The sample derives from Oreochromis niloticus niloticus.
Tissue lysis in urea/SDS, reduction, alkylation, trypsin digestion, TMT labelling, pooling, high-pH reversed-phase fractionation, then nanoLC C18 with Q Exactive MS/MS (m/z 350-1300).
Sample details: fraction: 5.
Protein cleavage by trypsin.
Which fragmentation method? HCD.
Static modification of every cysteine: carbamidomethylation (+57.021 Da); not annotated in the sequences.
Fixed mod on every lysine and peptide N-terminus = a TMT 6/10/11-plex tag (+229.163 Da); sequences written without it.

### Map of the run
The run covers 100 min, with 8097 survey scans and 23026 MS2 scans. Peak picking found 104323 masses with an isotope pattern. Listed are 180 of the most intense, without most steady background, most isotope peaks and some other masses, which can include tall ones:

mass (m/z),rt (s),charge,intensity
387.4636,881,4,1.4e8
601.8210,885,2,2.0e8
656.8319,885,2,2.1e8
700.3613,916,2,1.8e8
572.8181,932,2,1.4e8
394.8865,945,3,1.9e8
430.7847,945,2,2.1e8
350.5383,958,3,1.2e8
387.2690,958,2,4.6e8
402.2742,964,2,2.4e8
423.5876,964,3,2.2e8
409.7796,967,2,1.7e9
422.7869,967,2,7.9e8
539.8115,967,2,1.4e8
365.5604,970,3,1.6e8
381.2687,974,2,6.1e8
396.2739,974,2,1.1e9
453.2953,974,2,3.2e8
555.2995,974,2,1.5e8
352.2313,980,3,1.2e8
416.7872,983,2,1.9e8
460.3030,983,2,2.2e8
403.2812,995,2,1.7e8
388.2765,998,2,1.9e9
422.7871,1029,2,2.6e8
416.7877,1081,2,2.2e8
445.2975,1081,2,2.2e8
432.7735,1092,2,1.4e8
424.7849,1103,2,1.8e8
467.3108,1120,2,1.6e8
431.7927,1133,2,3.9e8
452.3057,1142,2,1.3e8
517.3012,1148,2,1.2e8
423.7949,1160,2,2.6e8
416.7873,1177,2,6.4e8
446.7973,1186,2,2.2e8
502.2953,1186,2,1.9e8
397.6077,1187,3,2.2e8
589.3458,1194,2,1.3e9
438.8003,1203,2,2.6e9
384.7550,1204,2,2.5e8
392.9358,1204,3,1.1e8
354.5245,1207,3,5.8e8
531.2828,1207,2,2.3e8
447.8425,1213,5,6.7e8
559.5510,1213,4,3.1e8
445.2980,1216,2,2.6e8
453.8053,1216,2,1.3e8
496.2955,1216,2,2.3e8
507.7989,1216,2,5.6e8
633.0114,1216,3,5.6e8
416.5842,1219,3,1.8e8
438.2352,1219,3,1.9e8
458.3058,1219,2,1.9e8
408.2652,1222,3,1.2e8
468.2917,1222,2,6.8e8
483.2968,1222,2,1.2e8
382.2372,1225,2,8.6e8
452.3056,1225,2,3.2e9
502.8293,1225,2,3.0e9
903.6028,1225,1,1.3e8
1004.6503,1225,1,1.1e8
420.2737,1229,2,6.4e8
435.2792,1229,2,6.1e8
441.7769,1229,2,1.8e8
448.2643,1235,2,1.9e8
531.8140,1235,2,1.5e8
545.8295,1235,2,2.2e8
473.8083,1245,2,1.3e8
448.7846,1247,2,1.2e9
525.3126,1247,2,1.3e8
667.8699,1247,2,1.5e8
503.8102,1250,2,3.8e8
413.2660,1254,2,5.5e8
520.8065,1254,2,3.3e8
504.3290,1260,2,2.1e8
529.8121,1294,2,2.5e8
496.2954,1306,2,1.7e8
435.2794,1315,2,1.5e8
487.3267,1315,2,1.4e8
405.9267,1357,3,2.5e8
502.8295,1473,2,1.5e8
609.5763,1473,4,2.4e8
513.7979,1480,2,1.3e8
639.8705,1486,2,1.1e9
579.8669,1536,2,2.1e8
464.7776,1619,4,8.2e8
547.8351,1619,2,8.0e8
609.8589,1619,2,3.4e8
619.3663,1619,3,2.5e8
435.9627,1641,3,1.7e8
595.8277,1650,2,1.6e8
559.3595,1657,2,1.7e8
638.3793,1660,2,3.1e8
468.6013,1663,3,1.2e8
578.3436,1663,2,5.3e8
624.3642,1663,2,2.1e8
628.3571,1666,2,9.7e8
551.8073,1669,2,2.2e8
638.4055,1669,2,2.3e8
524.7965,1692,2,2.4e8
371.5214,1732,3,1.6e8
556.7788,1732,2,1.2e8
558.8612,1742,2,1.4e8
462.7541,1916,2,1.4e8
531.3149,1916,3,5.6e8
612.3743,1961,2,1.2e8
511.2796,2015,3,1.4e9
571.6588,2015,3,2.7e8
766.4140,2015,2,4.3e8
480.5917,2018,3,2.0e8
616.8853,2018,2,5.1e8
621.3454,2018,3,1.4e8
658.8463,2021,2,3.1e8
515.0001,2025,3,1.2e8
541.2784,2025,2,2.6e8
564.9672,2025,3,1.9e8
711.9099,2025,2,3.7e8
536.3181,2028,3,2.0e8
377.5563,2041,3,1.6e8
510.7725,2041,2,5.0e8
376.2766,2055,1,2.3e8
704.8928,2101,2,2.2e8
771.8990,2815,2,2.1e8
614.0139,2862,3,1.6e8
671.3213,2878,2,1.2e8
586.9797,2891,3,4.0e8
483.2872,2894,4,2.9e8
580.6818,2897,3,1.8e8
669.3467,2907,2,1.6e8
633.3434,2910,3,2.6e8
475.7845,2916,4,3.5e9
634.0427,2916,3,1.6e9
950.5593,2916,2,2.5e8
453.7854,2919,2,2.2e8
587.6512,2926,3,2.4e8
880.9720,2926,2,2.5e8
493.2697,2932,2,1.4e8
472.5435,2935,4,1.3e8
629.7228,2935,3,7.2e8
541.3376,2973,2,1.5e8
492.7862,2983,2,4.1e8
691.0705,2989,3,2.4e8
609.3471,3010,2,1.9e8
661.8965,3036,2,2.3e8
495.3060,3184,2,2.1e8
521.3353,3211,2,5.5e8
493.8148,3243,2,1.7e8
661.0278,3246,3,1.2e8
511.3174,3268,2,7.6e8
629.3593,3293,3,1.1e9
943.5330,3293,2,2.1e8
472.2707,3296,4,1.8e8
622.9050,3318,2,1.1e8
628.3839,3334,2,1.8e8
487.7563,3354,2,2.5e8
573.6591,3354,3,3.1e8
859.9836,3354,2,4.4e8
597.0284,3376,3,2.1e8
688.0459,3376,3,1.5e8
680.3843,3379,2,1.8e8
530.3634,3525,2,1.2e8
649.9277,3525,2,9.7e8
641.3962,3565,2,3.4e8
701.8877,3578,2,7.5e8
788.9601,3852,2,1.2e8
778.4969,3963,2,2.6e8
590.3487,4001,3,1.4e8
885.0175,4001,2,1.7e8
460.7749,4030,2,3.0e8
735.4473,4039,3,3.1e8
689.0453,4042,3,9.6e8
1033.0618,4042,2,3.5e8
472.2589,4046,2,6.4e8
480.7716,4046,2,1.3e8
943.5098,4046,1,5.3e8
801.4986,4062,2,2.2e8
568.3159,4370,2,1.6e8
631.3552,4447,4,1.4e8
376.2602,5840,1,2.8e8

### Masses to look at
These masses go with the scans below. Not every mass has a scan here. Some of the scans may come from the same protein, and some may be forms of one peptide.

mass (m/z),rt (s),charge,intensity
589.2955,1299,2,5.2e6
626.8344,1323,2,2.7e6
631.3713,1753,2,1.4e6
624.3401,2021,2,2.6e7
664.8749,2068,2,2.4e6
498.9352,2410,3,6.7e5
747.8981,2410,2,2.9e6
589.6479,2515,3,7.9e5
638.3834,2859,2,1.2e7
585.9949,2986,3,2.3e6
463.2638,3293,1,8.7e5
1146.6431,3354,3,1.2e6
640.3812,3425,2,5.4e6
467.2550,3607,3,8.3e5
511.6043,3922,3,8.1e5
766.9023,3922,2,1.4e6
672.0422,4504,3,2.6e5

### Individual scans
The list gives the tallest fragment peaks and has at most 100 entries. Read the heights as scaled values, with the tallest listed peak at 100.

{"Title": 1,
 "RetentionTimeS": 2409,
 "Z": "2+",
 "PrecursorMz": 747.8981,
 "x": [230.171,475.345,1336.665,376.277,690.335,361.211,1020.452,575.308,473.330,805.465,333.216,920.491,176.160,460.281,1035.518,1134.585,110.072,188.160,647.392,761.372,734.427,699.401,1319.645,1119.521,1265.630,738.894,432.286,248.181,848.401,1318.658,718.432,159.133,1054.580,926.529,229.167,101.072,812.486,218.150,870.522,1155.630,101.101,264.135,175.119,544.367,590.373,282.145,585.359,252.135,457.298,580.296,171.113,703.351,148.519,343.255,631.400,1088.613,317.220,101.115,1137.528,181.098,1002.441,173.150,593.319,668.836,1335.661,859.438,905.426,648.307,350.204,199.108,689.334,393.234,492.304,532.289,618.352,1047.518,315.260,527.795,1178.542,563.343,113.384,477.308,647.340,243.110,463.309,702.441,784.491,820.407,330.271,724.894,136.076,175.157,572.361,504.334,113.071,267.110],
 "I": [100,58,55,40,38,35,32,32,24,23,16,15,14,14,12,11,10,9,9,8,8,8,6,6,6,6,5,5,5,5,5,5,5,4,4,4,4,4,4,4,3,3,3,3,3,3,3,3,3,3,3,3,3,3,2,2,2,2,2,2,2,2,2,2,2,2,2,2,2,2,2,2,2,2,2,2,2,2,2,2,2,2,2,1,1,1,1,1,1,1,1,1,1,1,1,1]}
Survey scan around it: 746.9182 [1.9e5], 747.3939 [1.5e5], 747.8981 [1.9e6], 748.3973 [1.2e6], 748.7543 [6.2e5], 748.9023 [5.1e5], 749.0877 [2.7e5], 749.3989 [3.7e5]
Annotated peaks: y(1) +K at 376.277; y(2) +V at 475.345; y(3) +D at 590.373; y(4) +G at 647.392; y(5) +S at 734.427; y(6) +A at 805.465; y(7) +D at 920.491; y(8) +D at 1035.518; y(9) +V at 1134.585; b(1) +M at 361.211; b(2) +V at 460.281; b(3) +D at 575.308; b(4) +D at 690.335; b(5) +A at 761.372; b(6) +S at 848.401; b(7) +G at 905.426; b(8) +D at 1020.452; b(9) +V at 1119.521; y(3)-H2O at 572.361; b(8)-H2O at 1002.441; a(1) at 333.216; a(2) at 432.286; a(6) at 820.407; prec-H2O 2+ at 738.894; whole tag at 230.171
Peptide: MVDDASGDVK
Assignment confidence: firm

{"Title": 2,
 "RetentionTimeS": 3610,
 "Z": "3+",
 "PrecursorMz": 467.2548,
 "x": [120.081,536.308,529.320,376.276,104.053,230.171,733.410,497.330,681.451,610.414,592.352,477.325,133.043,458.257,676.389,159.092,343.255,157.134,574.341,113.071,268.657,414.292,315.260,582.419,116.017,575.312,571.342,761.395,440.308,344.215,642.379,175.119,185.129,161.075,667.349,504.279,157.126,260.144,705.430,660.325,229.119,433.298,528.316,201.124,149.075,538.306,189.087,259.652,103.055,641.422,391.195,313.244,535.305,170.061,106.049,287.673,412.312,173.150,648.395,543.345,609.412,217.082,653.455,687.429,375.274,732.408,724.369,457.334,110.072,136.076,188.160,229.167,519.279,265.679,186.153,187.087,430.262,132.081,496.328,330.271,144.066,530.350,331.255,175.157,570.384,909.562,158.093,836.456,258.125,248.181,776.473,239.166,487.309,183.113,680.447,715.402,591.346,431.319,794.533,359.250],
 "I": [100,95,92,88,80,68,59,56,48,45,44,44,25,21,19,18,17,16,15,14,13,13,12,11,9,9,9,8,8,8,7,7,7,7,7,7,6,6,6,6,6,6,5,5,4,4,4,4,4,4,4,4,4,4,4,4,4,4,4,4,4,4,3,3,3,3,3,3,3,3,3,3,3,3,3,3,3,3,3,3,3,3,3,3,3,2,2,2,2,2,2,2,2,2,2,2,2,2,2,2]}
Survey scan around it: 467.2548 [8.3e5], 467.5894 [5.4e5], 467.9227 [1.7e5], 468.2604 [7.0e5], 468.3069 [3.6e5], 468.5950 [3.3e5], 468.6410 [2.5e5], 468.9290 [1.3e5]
Annotated peaks: y(1) +K at 376.276; y(2) +C at 536.308; y(2) 2+ at 268.657; y(3) +M at 667.349; y(4) +G at 724.369; b(1) +I at 343.255; b(2) +A at 414.292; b(3) +D at 529.320; b(4) +F at 676.389; b(5) +G at 733.410; y(1)-NH3 at 359.250; y(2)-NH3 at 519.279; y(2)-NH3 2+ at 260.144; b(5)-H2O at 715.402; a(1) at 315.260; a(4) at 648.395; imm(M) at 104.053; imm(F) at 120.081; imm(C(cam)) at 133.043; whole tag at 230.171
Peptide: IADFGMCK
Assignment confidence: tentative
Alternatives: LADFGMCK, tentative
Leucine and isoleucine cannot be told apart here.

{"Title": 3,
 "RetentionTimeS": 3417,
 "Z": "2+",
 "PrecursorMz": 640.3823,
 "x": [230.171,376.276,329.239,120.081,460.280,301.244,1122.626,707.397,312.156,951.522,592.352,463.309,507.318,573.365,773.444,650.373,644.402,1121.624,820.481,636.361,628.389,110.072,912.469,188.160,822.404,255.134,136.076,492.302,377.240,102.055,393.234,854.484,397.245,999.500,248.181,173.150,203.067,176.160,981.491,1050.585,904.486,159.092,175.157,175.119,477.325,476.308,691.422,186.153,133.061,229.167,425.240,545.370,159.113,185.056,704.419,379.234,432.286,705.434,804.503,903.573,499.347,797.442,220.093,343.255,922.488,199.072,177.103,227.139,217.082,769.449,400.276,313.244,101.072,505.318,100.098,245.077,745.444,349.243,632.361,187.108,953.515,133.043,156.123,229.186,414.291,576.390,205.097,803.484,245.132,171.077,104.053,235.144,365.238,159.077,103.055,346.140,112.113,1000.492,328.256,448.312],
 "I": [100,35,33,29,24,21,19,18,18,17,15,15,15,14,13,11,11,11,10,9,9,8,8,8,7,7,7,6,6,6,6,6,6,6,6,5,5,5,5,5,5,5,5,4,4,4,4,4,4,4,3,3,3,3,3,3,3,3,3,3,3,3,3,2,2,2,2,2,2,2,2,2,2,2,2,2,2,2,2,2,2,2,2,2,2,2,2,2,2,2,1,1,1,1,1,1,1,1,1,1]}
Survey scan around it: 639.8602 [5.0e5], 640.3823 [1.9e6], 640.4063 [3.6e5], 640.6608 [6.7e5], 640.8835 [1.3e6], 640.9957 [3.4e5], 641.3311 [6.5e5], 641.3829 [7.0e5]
Annotated peaks: y(1) +K at 376.276; y(2) +M at 507.318; y(3) +E at 636.361; y(4) +A at 707.397; y(5) +L at 820.481; y(6) +M at 951.522; b(1) +V at 329.239; b(2) +M at 460.280; b(3) +L at 573.365; b(4) +A at 644.402; b(5) +E at 773.444; b(6) +M at 904.486; a(1) at 301.244; a(2) at 432.286; a(3) at 545.370; a(5) at 745.444; imm(E) at 102.055; imm(M) at 104.053; whole tag at 230.171
Peptide: VMLAEMK
Assignment confidence: firm

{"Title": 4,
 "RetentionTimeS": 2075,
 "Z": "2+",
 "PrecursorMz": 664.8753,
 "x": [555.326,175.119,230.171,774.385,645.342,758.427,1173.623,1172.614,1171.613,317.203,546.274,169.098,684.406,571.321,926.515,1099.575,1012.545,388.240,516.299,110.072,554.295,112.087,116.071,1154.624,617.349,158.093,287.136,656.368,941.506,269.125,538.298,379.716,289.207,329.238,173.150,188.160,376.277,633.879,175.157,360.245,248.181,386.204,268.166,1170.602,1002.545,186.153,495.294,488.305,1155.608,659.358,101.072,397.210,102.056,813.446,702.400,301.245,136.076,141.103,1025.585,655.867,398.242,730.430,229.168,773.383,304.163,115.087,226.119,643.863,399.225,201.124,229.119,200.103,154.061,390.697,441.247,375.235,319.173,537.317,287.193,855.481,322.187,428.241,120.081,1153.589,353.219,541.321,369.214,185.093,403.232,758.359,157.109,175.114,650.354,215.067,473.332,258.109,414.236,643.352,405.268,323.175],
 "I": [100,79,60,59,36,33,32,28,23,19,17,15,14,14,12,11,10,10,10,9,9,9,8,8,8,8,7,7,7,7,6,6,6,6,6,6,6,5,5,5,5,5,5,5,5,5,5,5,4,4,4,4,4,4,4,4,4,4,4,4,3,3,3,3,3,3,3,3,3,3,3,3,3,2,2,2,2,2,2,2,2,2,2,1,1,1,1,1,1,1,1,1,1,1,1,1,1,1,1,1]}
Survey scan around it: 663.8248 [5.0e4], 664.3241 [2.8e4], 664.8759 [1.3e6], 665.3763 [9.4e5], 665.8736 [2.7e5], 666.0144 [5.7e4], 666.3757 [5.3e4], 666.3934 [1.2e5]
Annotated peaks: y(1) +R at 175.119; y(2) +E at 304.163; y(3) +V at 403.232; y(5) +PA at 571.321; y(6) +L at 684.406; y(7) +E at 813.446; y(8) +Q at 941.506; y(9) +A at 1012.545; b(1) +S at 317.203; b(2) +A at 388.240; b(3) +Q at 516.299; b(4) +E at 645.342; b(5) +L at 758.427; b(6) +P at 855.481; b(7) +A at 926.515; b(8) +V at 1025.585; b(9) +E at 1154.624; y(1)-H2O at 157.109; y(1)-NH3 at 158.093; y(2)-NH3 at 287.136; y(3)-NH3 at 386.204; y(5)-NH3 at 554.295; a(1) at 289.207; a(2) at 360.245; a(3) at 488.305; a(4) at 617.349; a(5) at 730.430; prec-H2O 2+ at 655.867; PAV internal at 268.166; PAVE internal at 397.210; imm(Q) at 101.072; imm(E) at 102.056; imm(R-NH3) at 112.087; whole tag at 230.171
Peptide: SAQELPAVER
Assignment confidence: firm

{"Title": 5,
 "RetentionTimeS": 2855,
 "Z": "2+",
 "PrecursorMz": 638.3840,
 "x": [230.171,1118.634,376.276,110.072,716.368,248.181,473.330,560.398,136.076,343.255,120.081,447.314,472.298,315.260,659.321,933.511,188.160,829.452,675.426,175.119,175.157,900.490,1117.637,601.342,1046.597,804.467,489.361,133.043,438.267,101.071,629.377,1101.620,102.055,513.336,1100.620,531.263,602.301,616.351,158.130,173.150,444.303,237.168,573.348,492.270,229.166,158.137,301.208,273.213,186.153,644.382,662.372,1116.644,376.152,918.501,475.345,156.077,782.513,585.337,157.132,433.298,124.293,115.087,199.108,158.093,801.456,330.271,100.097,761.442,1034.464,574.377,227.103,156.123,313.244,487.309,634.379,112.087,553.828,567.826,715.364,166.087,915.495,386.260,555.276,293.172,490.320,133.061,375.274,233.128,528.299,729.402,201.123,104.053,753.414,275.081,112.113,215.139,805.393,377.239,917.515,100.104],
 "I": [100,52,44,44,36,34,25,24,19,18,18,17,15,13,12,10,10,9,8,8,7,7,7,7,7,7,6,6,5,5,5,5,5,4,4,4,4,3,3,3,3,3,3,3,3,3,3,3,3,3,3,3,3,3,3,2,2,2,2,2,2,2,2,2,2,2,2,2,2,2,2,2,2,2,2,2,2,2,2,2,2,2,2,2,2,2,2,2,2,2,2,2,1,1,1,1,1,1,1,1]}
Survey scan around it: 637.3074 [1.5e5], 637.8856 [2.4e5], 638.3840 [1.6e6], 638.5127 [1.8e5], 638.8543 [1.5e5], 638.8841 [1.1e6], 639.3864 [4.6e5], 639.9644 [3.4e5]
Annotated peaks: y(1) +K at 376.276; y(2) +A at 447.314; y(3) +I at 560.398; y(4) +D at 675.426; y(5) +E at 804.467; y(6) +E at 933.511; b(1) +L at 343.255; b(2) +E at 472.298; b(3) +E at 601.342; b(4) +D at 716.368; b(5) +I at 829.452; b(6) +A at 900.490; y(6)-H2O at 915.495; a(1) at 315.260; a(2) at 444.303; a(3) at 573.348; a(5) at 801.456; prec-H2O 2+ at 629.377; imm(E) at 102.055; whole tag at 230.171
Peptide: LEEDIAK
Assignment confidence: good
Alternatives: IEEDLAK, speculative
Leucine and isoleucine cannot be told apart here.

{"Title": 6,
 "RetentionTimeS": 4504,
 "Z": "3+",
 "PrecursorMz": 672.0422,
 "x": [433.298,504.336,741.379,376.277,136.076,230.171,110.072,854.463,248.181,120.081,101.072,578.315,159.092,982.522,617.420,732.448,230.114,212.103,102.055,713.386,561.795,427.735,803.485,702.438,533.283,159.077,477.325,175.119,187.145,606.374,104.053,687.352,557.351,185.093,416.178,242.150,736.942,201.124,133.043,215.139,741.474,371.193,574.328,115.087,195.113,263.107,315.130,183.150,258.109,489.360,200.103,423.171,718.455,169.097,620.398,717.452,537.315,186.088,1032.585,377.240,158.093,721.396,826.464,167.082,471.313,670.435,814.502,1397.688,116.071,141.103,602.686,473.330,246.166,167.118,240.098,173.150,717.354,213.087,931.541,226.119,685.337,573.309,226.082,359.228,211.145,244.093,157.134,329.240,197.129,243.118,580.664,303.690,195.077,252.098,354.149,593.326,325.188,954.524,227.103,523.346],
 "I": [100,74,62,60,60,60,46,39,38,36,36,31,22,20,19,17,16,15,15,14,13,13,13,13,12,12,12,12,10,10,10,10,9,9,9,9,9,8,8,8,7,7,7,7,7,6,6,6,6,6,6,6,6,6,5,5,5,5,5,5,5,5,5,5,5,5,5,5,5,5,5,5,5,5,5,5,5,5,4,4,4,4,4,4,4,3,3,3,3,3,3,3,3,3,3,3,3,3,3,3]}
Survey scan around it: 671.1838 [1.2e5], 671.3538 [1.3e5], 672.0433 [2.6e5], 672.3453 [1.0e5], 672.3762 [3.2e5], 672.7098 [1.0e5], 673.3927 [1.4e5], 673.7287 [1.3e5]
Annotated peaks: y(1) +K at 376.277; y(2) +G at 433.298; y(3) +A at 504.336; y(4) +L at 617.420; y(5) +D at 732.448; y(6) +A at 803.485; y(8) +GA at 931.541; y(9) +T at 1032.585; b(1) +F at 377.240; b(3) +SN at 578.315; b(4) +Y at 741.379; b(5) +L at 854.463; b(6) +Q at 982.522; b(11) at 1397.688; a(4) at 713.386; a(5) at 826.464; a(6) at 954.524; TG internal at 159.077; GAA internal at 200.103; QT-H2O internal at 212.103; QT internal at 230.114; LQ internal at 242.150; AAD internal at 258.109; GAAD internal at 315.130; AADL internal at 371.193; imm(Q) at 101.072; imm(F) at 120.081; imm(Y) at 136.076; whole tag at 230.171
Peptide: FSNYLQTGAADLAGK
Assignment confidence: firm

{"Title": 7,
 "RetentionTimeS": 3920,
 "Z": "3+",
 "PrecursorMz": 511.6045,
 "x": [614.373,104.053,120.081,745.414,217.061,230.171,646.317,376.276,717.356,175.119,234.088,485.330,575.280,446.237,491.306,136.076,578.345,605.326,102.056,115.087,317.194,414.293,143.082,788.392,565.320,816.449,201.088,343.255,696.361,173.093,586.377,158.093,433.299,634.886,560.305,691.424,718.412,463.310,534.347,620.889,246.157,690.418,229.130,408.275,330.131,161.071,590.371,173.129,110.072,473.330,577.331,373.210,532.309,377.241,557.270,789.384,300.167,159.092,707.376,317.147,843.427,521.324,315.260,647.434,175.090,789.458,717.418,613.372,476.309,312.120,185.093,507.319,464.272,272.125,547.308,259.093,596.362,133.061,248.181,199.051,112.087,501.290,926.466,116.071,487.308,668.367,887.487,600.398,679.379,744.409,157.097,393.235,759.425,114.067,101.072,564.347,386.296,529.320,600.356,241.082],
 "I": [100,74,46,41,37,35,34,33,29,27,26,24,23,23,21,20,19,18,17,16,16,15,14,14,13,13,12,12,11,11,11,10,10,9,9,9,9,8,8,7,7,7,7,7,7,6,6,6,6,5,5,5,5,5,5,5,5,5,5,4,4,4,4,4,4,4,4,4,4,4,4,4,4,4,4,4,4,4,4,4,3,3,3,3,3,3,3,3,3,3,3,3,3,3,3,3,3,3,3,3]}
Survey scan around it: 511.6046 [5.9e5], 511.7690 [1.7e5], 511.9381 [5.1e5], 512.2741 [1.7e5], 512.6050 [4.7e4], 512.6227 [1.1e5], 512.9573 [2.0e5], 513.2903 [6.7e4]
Annotated peaks: y(1) +R at 175.119; y(2) +A at 246.157; y(3) +A at 317.194; y(4) +E at 446.237; y(5) +E at 575.280; y(6) +A at 646.317; y(7) +A at 717.356; y(8) +A at 788.392; b(1) +L at 343.255; b(2) +A at 414.293; b(3) +A at 485.330; b(4) +E at 614.373; b(5) +M at 745.414; b(6) +A at 816.449; b(7) +A at 887.487; y(1)-NH3 at 158.093; y(2)-NH3 at 229.130; y(3)-NH3 at 300.167; y(5)-H2O at 557.270; b(4)-H2O at 596.362; a(1) at 315.260; a(2) at 386.296; a(4) at 586.377; a(5) at 717.418; AA-CO internal at 115.087; AA internal at 143.082; AE-CO internal at 173.093; AE internal at 201.088; EE-H2O internal at 241.082; EE internal at 259.093; AAE internal at 272.125; AEE-H2O internal at 312.120; AEE internal at 330.131; imm(E) at 102.056; imm(M) at 104.053; imm(R-NH3) at 112.087; whole tag at 230.171
Peptide: LAAEMAAAEEAAR
Assignment confidence: firm

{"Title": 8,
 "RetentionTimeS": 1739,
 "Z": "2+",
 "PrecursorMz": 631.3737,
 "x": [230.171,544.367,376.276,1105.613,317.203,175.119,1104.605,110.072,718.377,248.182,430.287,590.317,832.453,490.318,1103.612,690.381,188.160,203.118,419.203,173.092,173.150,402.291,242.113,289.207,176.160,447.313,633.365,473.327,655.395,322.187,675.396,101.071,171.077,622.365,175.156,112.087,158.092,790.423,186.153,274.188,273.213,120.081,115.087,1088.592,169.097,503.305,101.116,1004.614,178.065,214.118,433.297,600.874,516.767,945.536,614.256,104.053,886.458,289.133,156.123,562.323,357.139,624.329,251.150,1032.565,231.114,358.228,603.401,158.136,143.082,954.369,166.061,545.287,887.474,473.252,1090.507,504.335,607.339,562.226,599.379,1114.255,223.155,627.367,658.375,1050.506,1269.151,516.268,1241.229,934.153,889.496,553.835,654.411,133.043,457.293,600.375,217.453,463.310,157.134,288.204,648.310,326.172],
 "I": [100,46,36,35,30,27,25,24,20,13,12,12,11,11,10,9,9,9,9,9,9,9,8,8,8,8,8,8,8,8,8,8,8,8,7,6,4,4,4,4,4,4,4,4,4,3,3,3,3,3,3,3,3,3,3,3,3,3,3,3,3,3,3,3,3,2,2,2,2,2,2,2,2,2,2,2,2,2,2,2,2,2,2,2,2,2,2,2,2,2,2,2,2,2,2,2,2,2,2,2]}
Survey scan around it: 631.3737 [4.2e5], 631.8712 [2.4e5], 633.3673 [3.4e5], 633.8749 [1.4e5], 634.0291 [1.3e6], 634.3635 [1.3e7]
Annotated peaks: y(1) +K at 376.276; y(2) +A at 447.313; y(3) +P at 544.367; y(5) +CQ at 832.453; y(6) +I at 945.536; b(1) +S at 317.203; b(2) +I at 430.287; b(3) +C at 590.317; b(4) +Q at 718.377; b(6) +PA at 886.458; y(4)-H2O at 654.411; y(4)-NH3 at 655.395; a(1) at 289.207; a(2) at 402.291; a(3) at 562.323; a(4) at 690.381; prec-H2O 2+ at 622.365; imm(Q) at 101.071; imm(C(cam)) at 133.043; whole tag at 230.171
Peptide: SICQPAK
Assignment confidence: firm

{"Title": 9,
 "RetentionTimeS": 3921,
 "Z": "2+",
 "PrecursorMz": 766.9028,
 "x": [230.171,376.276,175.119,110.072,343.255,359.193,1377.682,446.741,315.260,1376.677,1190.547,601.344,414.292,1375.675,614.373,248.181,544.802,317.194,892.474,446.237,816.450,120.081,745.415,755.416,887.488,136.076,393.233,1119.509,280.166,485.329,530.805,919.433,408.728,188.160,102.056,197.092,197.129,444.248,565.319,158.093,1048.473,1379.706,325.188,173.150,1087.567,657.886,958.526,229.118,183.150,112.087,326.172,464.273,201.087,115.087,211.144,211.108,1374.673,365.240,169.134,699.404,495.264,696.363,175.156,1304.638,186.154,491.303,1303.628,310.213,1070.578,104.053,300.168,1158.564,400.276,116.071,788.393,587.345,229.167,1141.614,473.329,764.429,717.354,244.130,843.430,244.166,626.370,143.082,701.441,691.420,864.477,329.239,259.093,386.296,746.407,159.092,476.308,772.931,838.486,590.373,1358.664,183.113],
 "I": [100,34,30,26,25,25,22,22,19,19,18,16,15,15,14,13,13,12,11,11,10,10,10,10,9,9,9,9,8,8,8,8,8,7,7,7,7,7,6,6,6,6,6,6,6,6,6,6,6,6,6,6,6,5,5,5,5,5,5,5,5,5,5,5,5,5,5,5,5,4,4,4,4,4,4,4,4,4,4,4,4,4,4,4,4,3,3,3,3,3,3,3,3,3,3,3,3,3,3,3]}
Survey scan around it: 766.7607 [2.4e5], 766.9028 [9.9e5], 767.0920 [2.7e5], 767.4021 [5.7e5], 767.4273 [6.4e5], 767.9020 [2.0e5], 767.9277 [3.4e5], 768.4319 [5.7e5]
The same neutral mass as scan 7, at another charge and at about the same time. Recurring here: scan 7's b(5), b(6), b(7), y(1), y(3), y(4), y(7) and y(8).
Annotated peaks: y(1) +R at 175.119; y(3) +AA at 317.194; y(4) +E at 446.237; y(7) +AAE at 717.354; y(8) +A at 788.393; y(9) +M at 919.433; y(10) +E at 1048.473; y(11) +A at 1119.509; y(12) +A at 1190.547; b(1) +L at 343.255; b(2) +A at 414.292; b(3) +A at 485.329; b(4) +E at 614.373; b(5) +M at 745.415; b(6) +A at 816.450; b(7) +A at 887.488; b(8) +A at 958.526; b(9) +E at 1087.567; y(1)-NH3 at 158.093; y(3)-NH3 at 300.168; a(1) at 315.260; a(2) at 386.296; imm(E) at 102.056; imm(M) at 104.053; imm(R-NH3) at 112.087; whole tag at 230.171
Peptide: LAAEMAAAEEAAR
Assignment confidence: firm

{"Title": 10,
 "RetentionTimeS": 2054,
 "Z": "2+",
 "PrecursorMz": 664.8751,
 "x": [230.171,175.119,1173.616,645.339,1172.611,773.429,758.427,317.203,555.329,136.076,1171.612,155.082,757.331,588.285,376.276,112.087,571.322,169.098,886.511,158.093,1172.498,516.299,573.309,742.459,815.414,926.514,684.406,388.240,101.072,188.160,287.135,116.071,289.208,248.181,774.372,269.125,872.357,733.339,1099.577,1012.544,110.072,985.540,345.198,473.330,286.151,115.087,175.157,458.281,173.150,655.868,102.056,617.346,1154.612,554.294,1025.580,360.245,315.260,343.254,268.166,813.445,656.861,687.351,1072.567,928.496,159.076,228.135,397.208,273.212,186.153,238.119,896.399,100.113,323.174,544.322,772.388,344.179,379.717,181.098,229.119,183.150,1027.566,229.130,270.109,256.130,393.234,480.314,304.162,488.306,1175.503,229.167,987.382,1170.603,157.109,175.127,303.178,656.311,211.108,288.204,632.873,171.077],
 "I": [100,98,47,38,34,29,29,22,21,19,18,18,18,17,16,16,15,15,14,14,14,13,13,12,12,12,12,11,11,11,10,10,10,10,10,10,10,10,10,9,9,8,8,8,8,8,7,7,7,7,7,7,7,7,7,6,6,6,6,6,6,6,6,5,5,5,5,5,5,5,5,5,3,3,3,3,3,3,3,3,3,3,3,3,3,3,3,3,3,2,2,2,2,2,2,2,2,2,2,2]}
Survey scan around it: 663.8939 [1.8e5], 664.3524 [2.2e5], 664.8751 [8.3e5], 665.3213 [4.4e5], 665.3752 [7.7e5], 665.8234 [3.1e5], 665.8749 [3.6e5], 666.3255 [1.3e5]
The same precursor as scan 4 and at about the same time. Shared peaks include that scan's b(7), b(8), y(1), y(2), y(5), y(6), y(7) and y(9).
Annotated peaks: y(1) +R at 175.119; y(2) +E at 304.162; y(5) +PAV at 571.322; y(6) +L at 684.406; y(7) +E at 813.445; y(9) +AQ at 1012.544; b(1) +S at 317.203; b(2) +A at 388.240; b(3) +Q at 516.299; b(4) +E at 645.339; b(5) +L at 758.427; b(7) +PA at 926.514; b(8) +V at 1025.580; y(1)-H2O at 157.109; y(1)-NH3 at 158.093; y(2)-H2O at 286.151; y(2)-NH3 at 287.135; y(5)-NH3 at 554.294; a(1) at 289.208; a(2) at 360.245; a(3) at 488.306; a(4) at 617.346; prec-H2O 2+ at 655.868; PAV internal at 268.166; PAVE internal at 397.208; imm(Q) at 101.072; imm(E) at 102.056; imm(R-NH3) at 112.087; whole tag at 230.171
Peptide: SAQELPAVER
Assignment confidence: firm

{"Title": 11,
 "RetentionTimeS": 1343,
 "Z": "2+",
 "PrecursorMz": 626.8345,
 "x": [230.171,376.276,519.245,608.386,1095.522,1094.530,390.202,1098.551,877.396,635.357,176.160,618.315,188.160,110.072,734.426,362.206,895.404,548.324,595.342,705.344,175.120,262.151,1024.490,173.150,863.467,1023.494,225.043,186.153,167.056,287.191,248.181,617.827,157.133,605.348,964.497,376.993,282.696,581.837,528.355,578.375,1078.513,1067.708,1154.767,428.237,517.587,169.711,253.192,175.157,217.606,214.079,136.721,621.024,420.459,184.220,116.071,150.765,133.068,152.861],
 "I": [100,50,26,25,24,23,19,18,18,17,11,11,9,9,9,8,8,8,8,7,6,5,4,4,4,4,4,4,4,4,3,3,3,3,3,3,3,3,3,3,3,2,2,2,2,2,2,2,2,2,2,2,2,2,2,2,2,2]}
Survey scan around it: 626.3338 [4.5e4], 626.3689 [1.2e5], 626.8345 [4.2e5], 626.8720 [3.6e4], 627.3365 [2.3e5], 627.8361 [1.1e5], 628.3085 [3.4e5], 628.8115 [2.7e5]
Annotated peaks: y(1) +K at 376.276; y(3) +GD at 548.324; y(4) +S at 635.357; y(5) +V at 734.426; y(6) +E at 863.467; b(1) +C at 390.202; b(2) +E at 519.245; b(3) +V at 618.315; b(4) +S at 705.344; b(6) +GD at 877.396; a(1) at 362.206; prec-H2O 2+ at 617.827; whole tag at 230.171
Peptide: CEVSGDK
Assignment confidence: firm

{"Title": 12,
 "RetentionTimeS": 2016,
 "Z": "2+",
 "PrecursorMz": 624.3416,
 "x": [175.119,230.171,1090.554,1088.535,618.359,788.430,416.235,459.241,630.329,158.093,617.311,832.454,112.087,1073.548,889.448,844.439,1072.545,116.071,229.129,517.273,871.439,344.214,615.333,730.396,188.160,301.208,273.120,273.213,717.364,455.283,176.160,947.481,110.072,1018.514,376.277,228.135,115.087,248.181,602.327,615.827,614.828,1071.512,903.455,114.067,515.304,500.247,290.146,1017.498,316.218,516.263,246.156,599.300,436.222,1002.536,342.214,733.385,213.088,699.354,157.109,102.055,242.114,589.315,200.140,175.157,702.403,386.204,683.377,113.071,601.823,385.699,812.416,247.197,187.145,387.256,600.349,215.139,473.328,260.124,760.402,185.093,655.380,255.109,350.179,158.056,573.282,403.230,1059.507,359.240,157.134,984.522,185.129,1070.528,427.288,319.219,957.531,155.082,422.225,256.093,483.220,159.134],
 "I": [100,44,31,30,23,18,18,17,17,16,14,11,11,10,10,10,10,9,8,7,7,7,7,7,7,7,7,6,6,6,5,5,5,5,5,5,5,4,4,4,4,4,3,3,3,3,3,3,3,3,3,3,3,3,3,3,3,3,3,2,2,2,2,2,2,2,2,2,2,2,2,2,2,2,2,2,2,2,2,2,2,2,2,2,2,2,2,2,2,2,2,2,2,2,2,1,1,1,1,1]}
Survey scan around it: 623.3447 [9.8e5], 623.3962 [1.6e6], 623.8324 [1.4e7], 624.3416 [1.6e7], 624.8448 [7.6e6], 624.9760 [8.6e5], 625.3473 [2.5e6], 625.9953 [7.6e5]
Annotated peaks: y(1) +R at 175.119; y(2) +A at 246.156; y(3) +L at 359.240; y(6) +SAT at 618.359; y(7) +D at 733.385; y(8) +V at 832.454; y(9) +D at 947.481; b(1) +A at 301.208; b(2) +D at 416.235; b(3) +V at 515.304; b(4) +D at 630.329; b(5) +S at 717.364; b(7) +AT at 889.448; b(8) +L at 1002.536; y(1)-H2O at 157.109; y(1)-NH3 at 158.093; y(2)-NH3 at 229.129; y(3)-NH3 at 342.214; y(6)-H2O at 600.349; b(5)-H2O at 699.354; b(7)-H2O at 871.439; b(8)-H2O at 984.522; a(1) at 273.213; prec-H2O 2+ at 615.333; prec-NH3 2+ at 615.827; LA-CO internal at 157.134; LA internal at 185.129; TL-CO internal at 187.145; TL internal at 215.139; SAT-H2O internal at 242.114; SAT internal at 260.124; imm(R-NH3) at 112.087; whole tag at 230.171
Peptide: ADVDSATLAR
Assignment confidence: firm

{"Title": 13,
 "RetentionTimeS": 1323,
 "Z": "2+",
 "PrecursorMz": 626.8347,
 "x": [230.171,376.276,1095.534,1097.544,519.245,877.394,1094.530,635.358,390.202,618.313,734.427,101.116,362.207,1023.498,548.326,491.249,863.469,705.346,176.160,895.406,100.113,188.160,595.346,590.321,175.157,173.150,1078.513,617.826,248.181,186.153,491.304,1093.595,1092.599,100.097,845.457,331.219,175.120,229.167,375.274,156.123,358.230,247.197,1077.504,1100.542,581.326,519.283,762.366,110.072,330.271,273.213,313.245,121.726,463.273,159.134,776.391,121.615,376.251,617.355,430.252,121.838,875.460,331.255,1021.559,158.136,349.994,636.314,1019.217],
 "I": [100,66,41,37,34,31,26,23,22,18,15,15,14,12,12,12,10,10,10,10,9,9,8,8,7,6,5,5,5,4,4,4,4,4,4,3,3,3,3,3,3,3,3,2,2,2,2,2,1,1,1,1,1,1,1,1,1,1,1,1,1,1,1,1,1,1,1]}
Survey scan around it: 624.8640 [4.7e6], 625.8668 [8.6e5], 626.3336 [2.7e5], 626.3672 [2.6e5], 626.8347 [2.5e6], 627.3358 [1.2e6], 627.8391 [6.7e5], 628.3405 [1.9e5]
The same precursor as scan 11 and at about the same time. Shared peaks include that scan's b(3), b(4), b(6), y(1), y(3), y(4), y(5) and y(6).
Annotated peaks: y(1) +K at 376.276; y(2) +D at 491.304; y(3) +G at 548.326; y(4) +S at 635.358; y(5) +V at 734.427; y(6) +E at 863.469; b(1) +C at 390.202; b(2) +E at 519.245; b(3) +V at 618.313; b(4) +S at 705.346; b(5) +G at 762.366; b(6) +D at 877.394; y(6)-H2O at 845.457; a(1) at 362.207; a(2) at 491.249; a(3) at 590.321; prec-H2O 2+ at 617.826; whole tag at 230.171
Peptide: CEVSGDK
Assignment confidence: firm

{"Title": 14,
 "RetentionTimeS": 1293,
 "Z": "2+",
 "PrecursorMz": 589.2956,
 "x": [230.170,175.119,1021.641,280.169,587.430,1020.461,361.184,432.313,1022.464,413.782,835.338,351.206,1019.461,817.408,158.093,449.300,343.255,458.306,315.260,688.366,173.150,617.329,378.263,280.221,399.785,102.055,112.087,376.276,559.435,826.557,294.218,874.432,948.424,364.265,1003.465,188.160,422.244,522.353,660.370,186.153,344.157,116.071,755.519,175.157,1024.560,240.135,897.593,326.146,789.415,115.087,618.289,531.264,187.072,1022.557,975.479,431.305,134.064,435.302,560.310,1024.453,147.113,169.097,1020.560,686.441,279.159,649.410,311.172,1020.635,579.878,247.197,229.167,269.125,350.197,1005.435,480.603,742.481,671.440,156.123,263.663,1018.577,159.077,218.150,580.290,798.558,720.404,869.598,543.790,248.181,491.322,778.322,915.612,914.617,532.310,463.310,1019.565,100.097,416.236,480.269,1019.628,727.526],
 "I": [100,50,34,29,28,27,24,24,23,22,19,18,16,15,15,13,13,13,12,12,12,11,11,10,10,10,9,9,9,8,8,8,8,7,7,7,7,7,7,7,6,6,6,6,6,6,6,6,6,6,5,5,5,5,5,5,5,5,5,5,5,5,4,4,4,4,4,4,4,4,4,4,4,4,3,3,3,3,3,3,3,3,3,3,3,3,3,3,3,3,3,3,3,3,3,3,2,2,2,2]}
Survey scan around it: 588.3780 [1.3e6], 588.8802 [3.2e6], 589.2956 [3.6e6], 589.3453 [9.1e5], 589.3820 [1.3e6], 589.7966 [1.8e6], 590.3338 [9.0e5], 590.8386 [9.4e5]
Annotated peaks: y(1) +R at 175.119; y(3) +GE at 361.184; y(6) +GAE at 618.289; y(7) +C at 778.322; y(8) +G at 835.338; b(1) +L at 343.255; b(3) +GC at 560.310; b(4) +G at 617.329; b(5) +A at 688.366; b(6) +E at 817.408; b(7) +G at 874.432; b(8) +E at 1003.465; y(1)-NH3 at 158.093; y(3)-NH3 at 344.157; a(1) at 315.260; a(3) at 532.310; a(5) at 660.370; a(6) at 789.415; a(8) at 975.479; prec-H2O 2+ at 580.290; imm(E) at 102.055; imm(R-NH3) at 112.087; whole tag at 230.170
Peptide: LGCGAEGER
Assignment confidence: firm

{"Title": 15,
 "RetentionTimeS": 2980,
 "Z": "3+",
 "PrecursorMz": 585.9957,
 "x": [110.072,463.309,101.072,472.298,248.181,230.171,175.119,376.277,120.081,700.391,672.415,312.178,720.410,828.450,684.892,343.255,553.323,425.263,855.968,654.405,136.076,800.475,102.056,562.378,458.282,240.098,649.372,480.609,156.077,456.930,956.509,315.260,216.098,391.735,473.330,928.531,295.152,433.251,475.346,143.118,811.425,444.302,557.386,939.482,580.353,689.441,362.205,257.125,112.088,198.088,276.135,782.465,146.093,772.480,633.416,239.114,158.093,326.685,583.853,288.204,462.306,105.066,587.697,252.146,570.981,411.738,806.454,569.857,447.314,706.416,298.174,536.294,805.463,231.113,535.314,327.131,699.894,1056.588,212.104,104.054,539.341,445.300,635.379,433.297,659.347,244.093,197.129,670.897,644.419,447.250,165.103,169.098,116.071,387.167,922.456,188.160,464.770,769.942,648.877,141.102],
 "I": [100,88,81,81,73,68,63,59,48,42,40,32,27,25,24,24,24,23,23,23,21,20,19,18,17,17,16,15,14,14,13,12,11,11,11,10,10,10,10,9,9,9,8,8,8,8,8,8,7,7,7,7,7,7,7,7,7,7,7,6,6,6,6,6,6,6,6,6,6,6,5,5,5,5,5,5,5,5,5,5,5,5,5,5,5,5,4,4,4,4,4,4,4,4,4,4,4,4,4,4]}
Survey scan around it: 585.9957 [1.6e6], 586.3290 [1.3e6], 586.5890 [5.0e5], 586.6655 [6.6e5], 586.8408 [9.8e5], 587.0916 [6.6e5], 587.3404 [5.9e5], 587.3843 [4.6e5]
Annotated peaks: y(1) +R at 175.119; y(2) +H at 312.178; y(3) +I at 425.263; y(4) +Q at 553.323; y(5) +F at 700.391; y(6) +Q at 828.450; y(7) +Q at 956.509; b(1) +I at 343.255; b(2) +E at 472.298; b(4) +LS at 672.415; b(5) +Q at 800.475; b(6) +Q at 928.531; b(7) +Q at 1056.588; y(1)-NH3 at 158.093; y(2)-NH3 at 295.152; y(4)-H2O at 535.314; y(4)-NH3 at 536.294; y(6)-NH3 at 811.425; y(7)-NH3 at 939.482; b(4)-H2O at 654.405; b(5)-H2O at 782.465; a(1) at 315.260; a(2) at 444.302; a(3) at 557.386; a(4) at 644.419; a(5) at 772.480; SQ-H2O internal at 198.088; SQ internal at 216.098; QQ internal at 257.125; QF internal at 276.135; imm(Q) at 101.072; imm(E) at 102.056; imm(H) at 110.072; imm(R-NH3) at 112.088; imm(F) at 120.081; whole tag at 230.171
Peptide: IELSQQQFQIHR
Assignment confidence: firm

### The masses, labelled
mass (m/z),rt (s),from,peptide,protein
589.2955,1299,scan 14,LGCGAEGER,PRKCA
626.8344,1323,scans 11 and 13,CEVSGDK,PRKCA
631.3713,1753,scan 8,SICQPAK,"Nuclear factor of activated T-cells, cytoplasmic 2 (I3JIJ9)"
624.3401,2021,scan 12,ADVDSATLAR,DES
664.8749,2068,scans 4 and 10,SAQELPAVER,"Nuclear factor of activated T-cells, cytoplasmic 2 (I3JIJ9)"
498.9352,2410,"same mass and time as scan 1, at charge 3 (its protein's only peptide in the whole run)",MVDDASGDVK,VILL (rests on one peptide)
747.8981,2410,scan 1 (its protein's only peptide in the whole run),MVDDASGDVK,VILL (rests on one peptide)
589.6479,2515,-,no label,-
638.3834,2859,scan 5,LEEDIAK,DES
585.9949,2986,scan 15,IELSQQQFQIHR,ARFIP1
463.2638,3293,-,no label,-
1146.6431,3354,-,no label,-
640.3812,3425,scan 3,VMLAEMK,PRKCA
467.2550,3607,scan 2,IADFGMCK (I or L uncertain),PRKCA
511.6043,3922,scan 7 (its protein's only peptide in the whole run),LAAEMAAAEEAAR,SMARCE1 (rests on one peptide)
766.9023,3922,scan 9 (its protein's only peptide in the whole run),LAAEMAAAEEAAR,SMARCE1 (rests on one peptide)
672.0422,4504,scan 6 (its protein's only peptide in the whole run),FSNYLQTGAADLAGK,RREB1 (rests on one peptide)

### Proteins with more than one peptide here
- Scans 2, 3, 11, 13 and 14: 4 peptides of Protein kinase C (PRKCA, A0A669CED4). These scans cover residues 164-170, 355-361, 481-488 and 583-591 of its 674 residues.
- Scans 4, 8 and 10: 2 peptides of Nuclear factor of activated T-cells, cytoplasmic 2 (LOC100696566, I3JIJ9). These scans cover residues 545-554 and 621-627 of its 884 residues.
- Scans 5 and 12: 2 peptides of Desmin (DES, A0A669E6V2). These scans cover residues 212-221 and 369-375 of its 482 residues.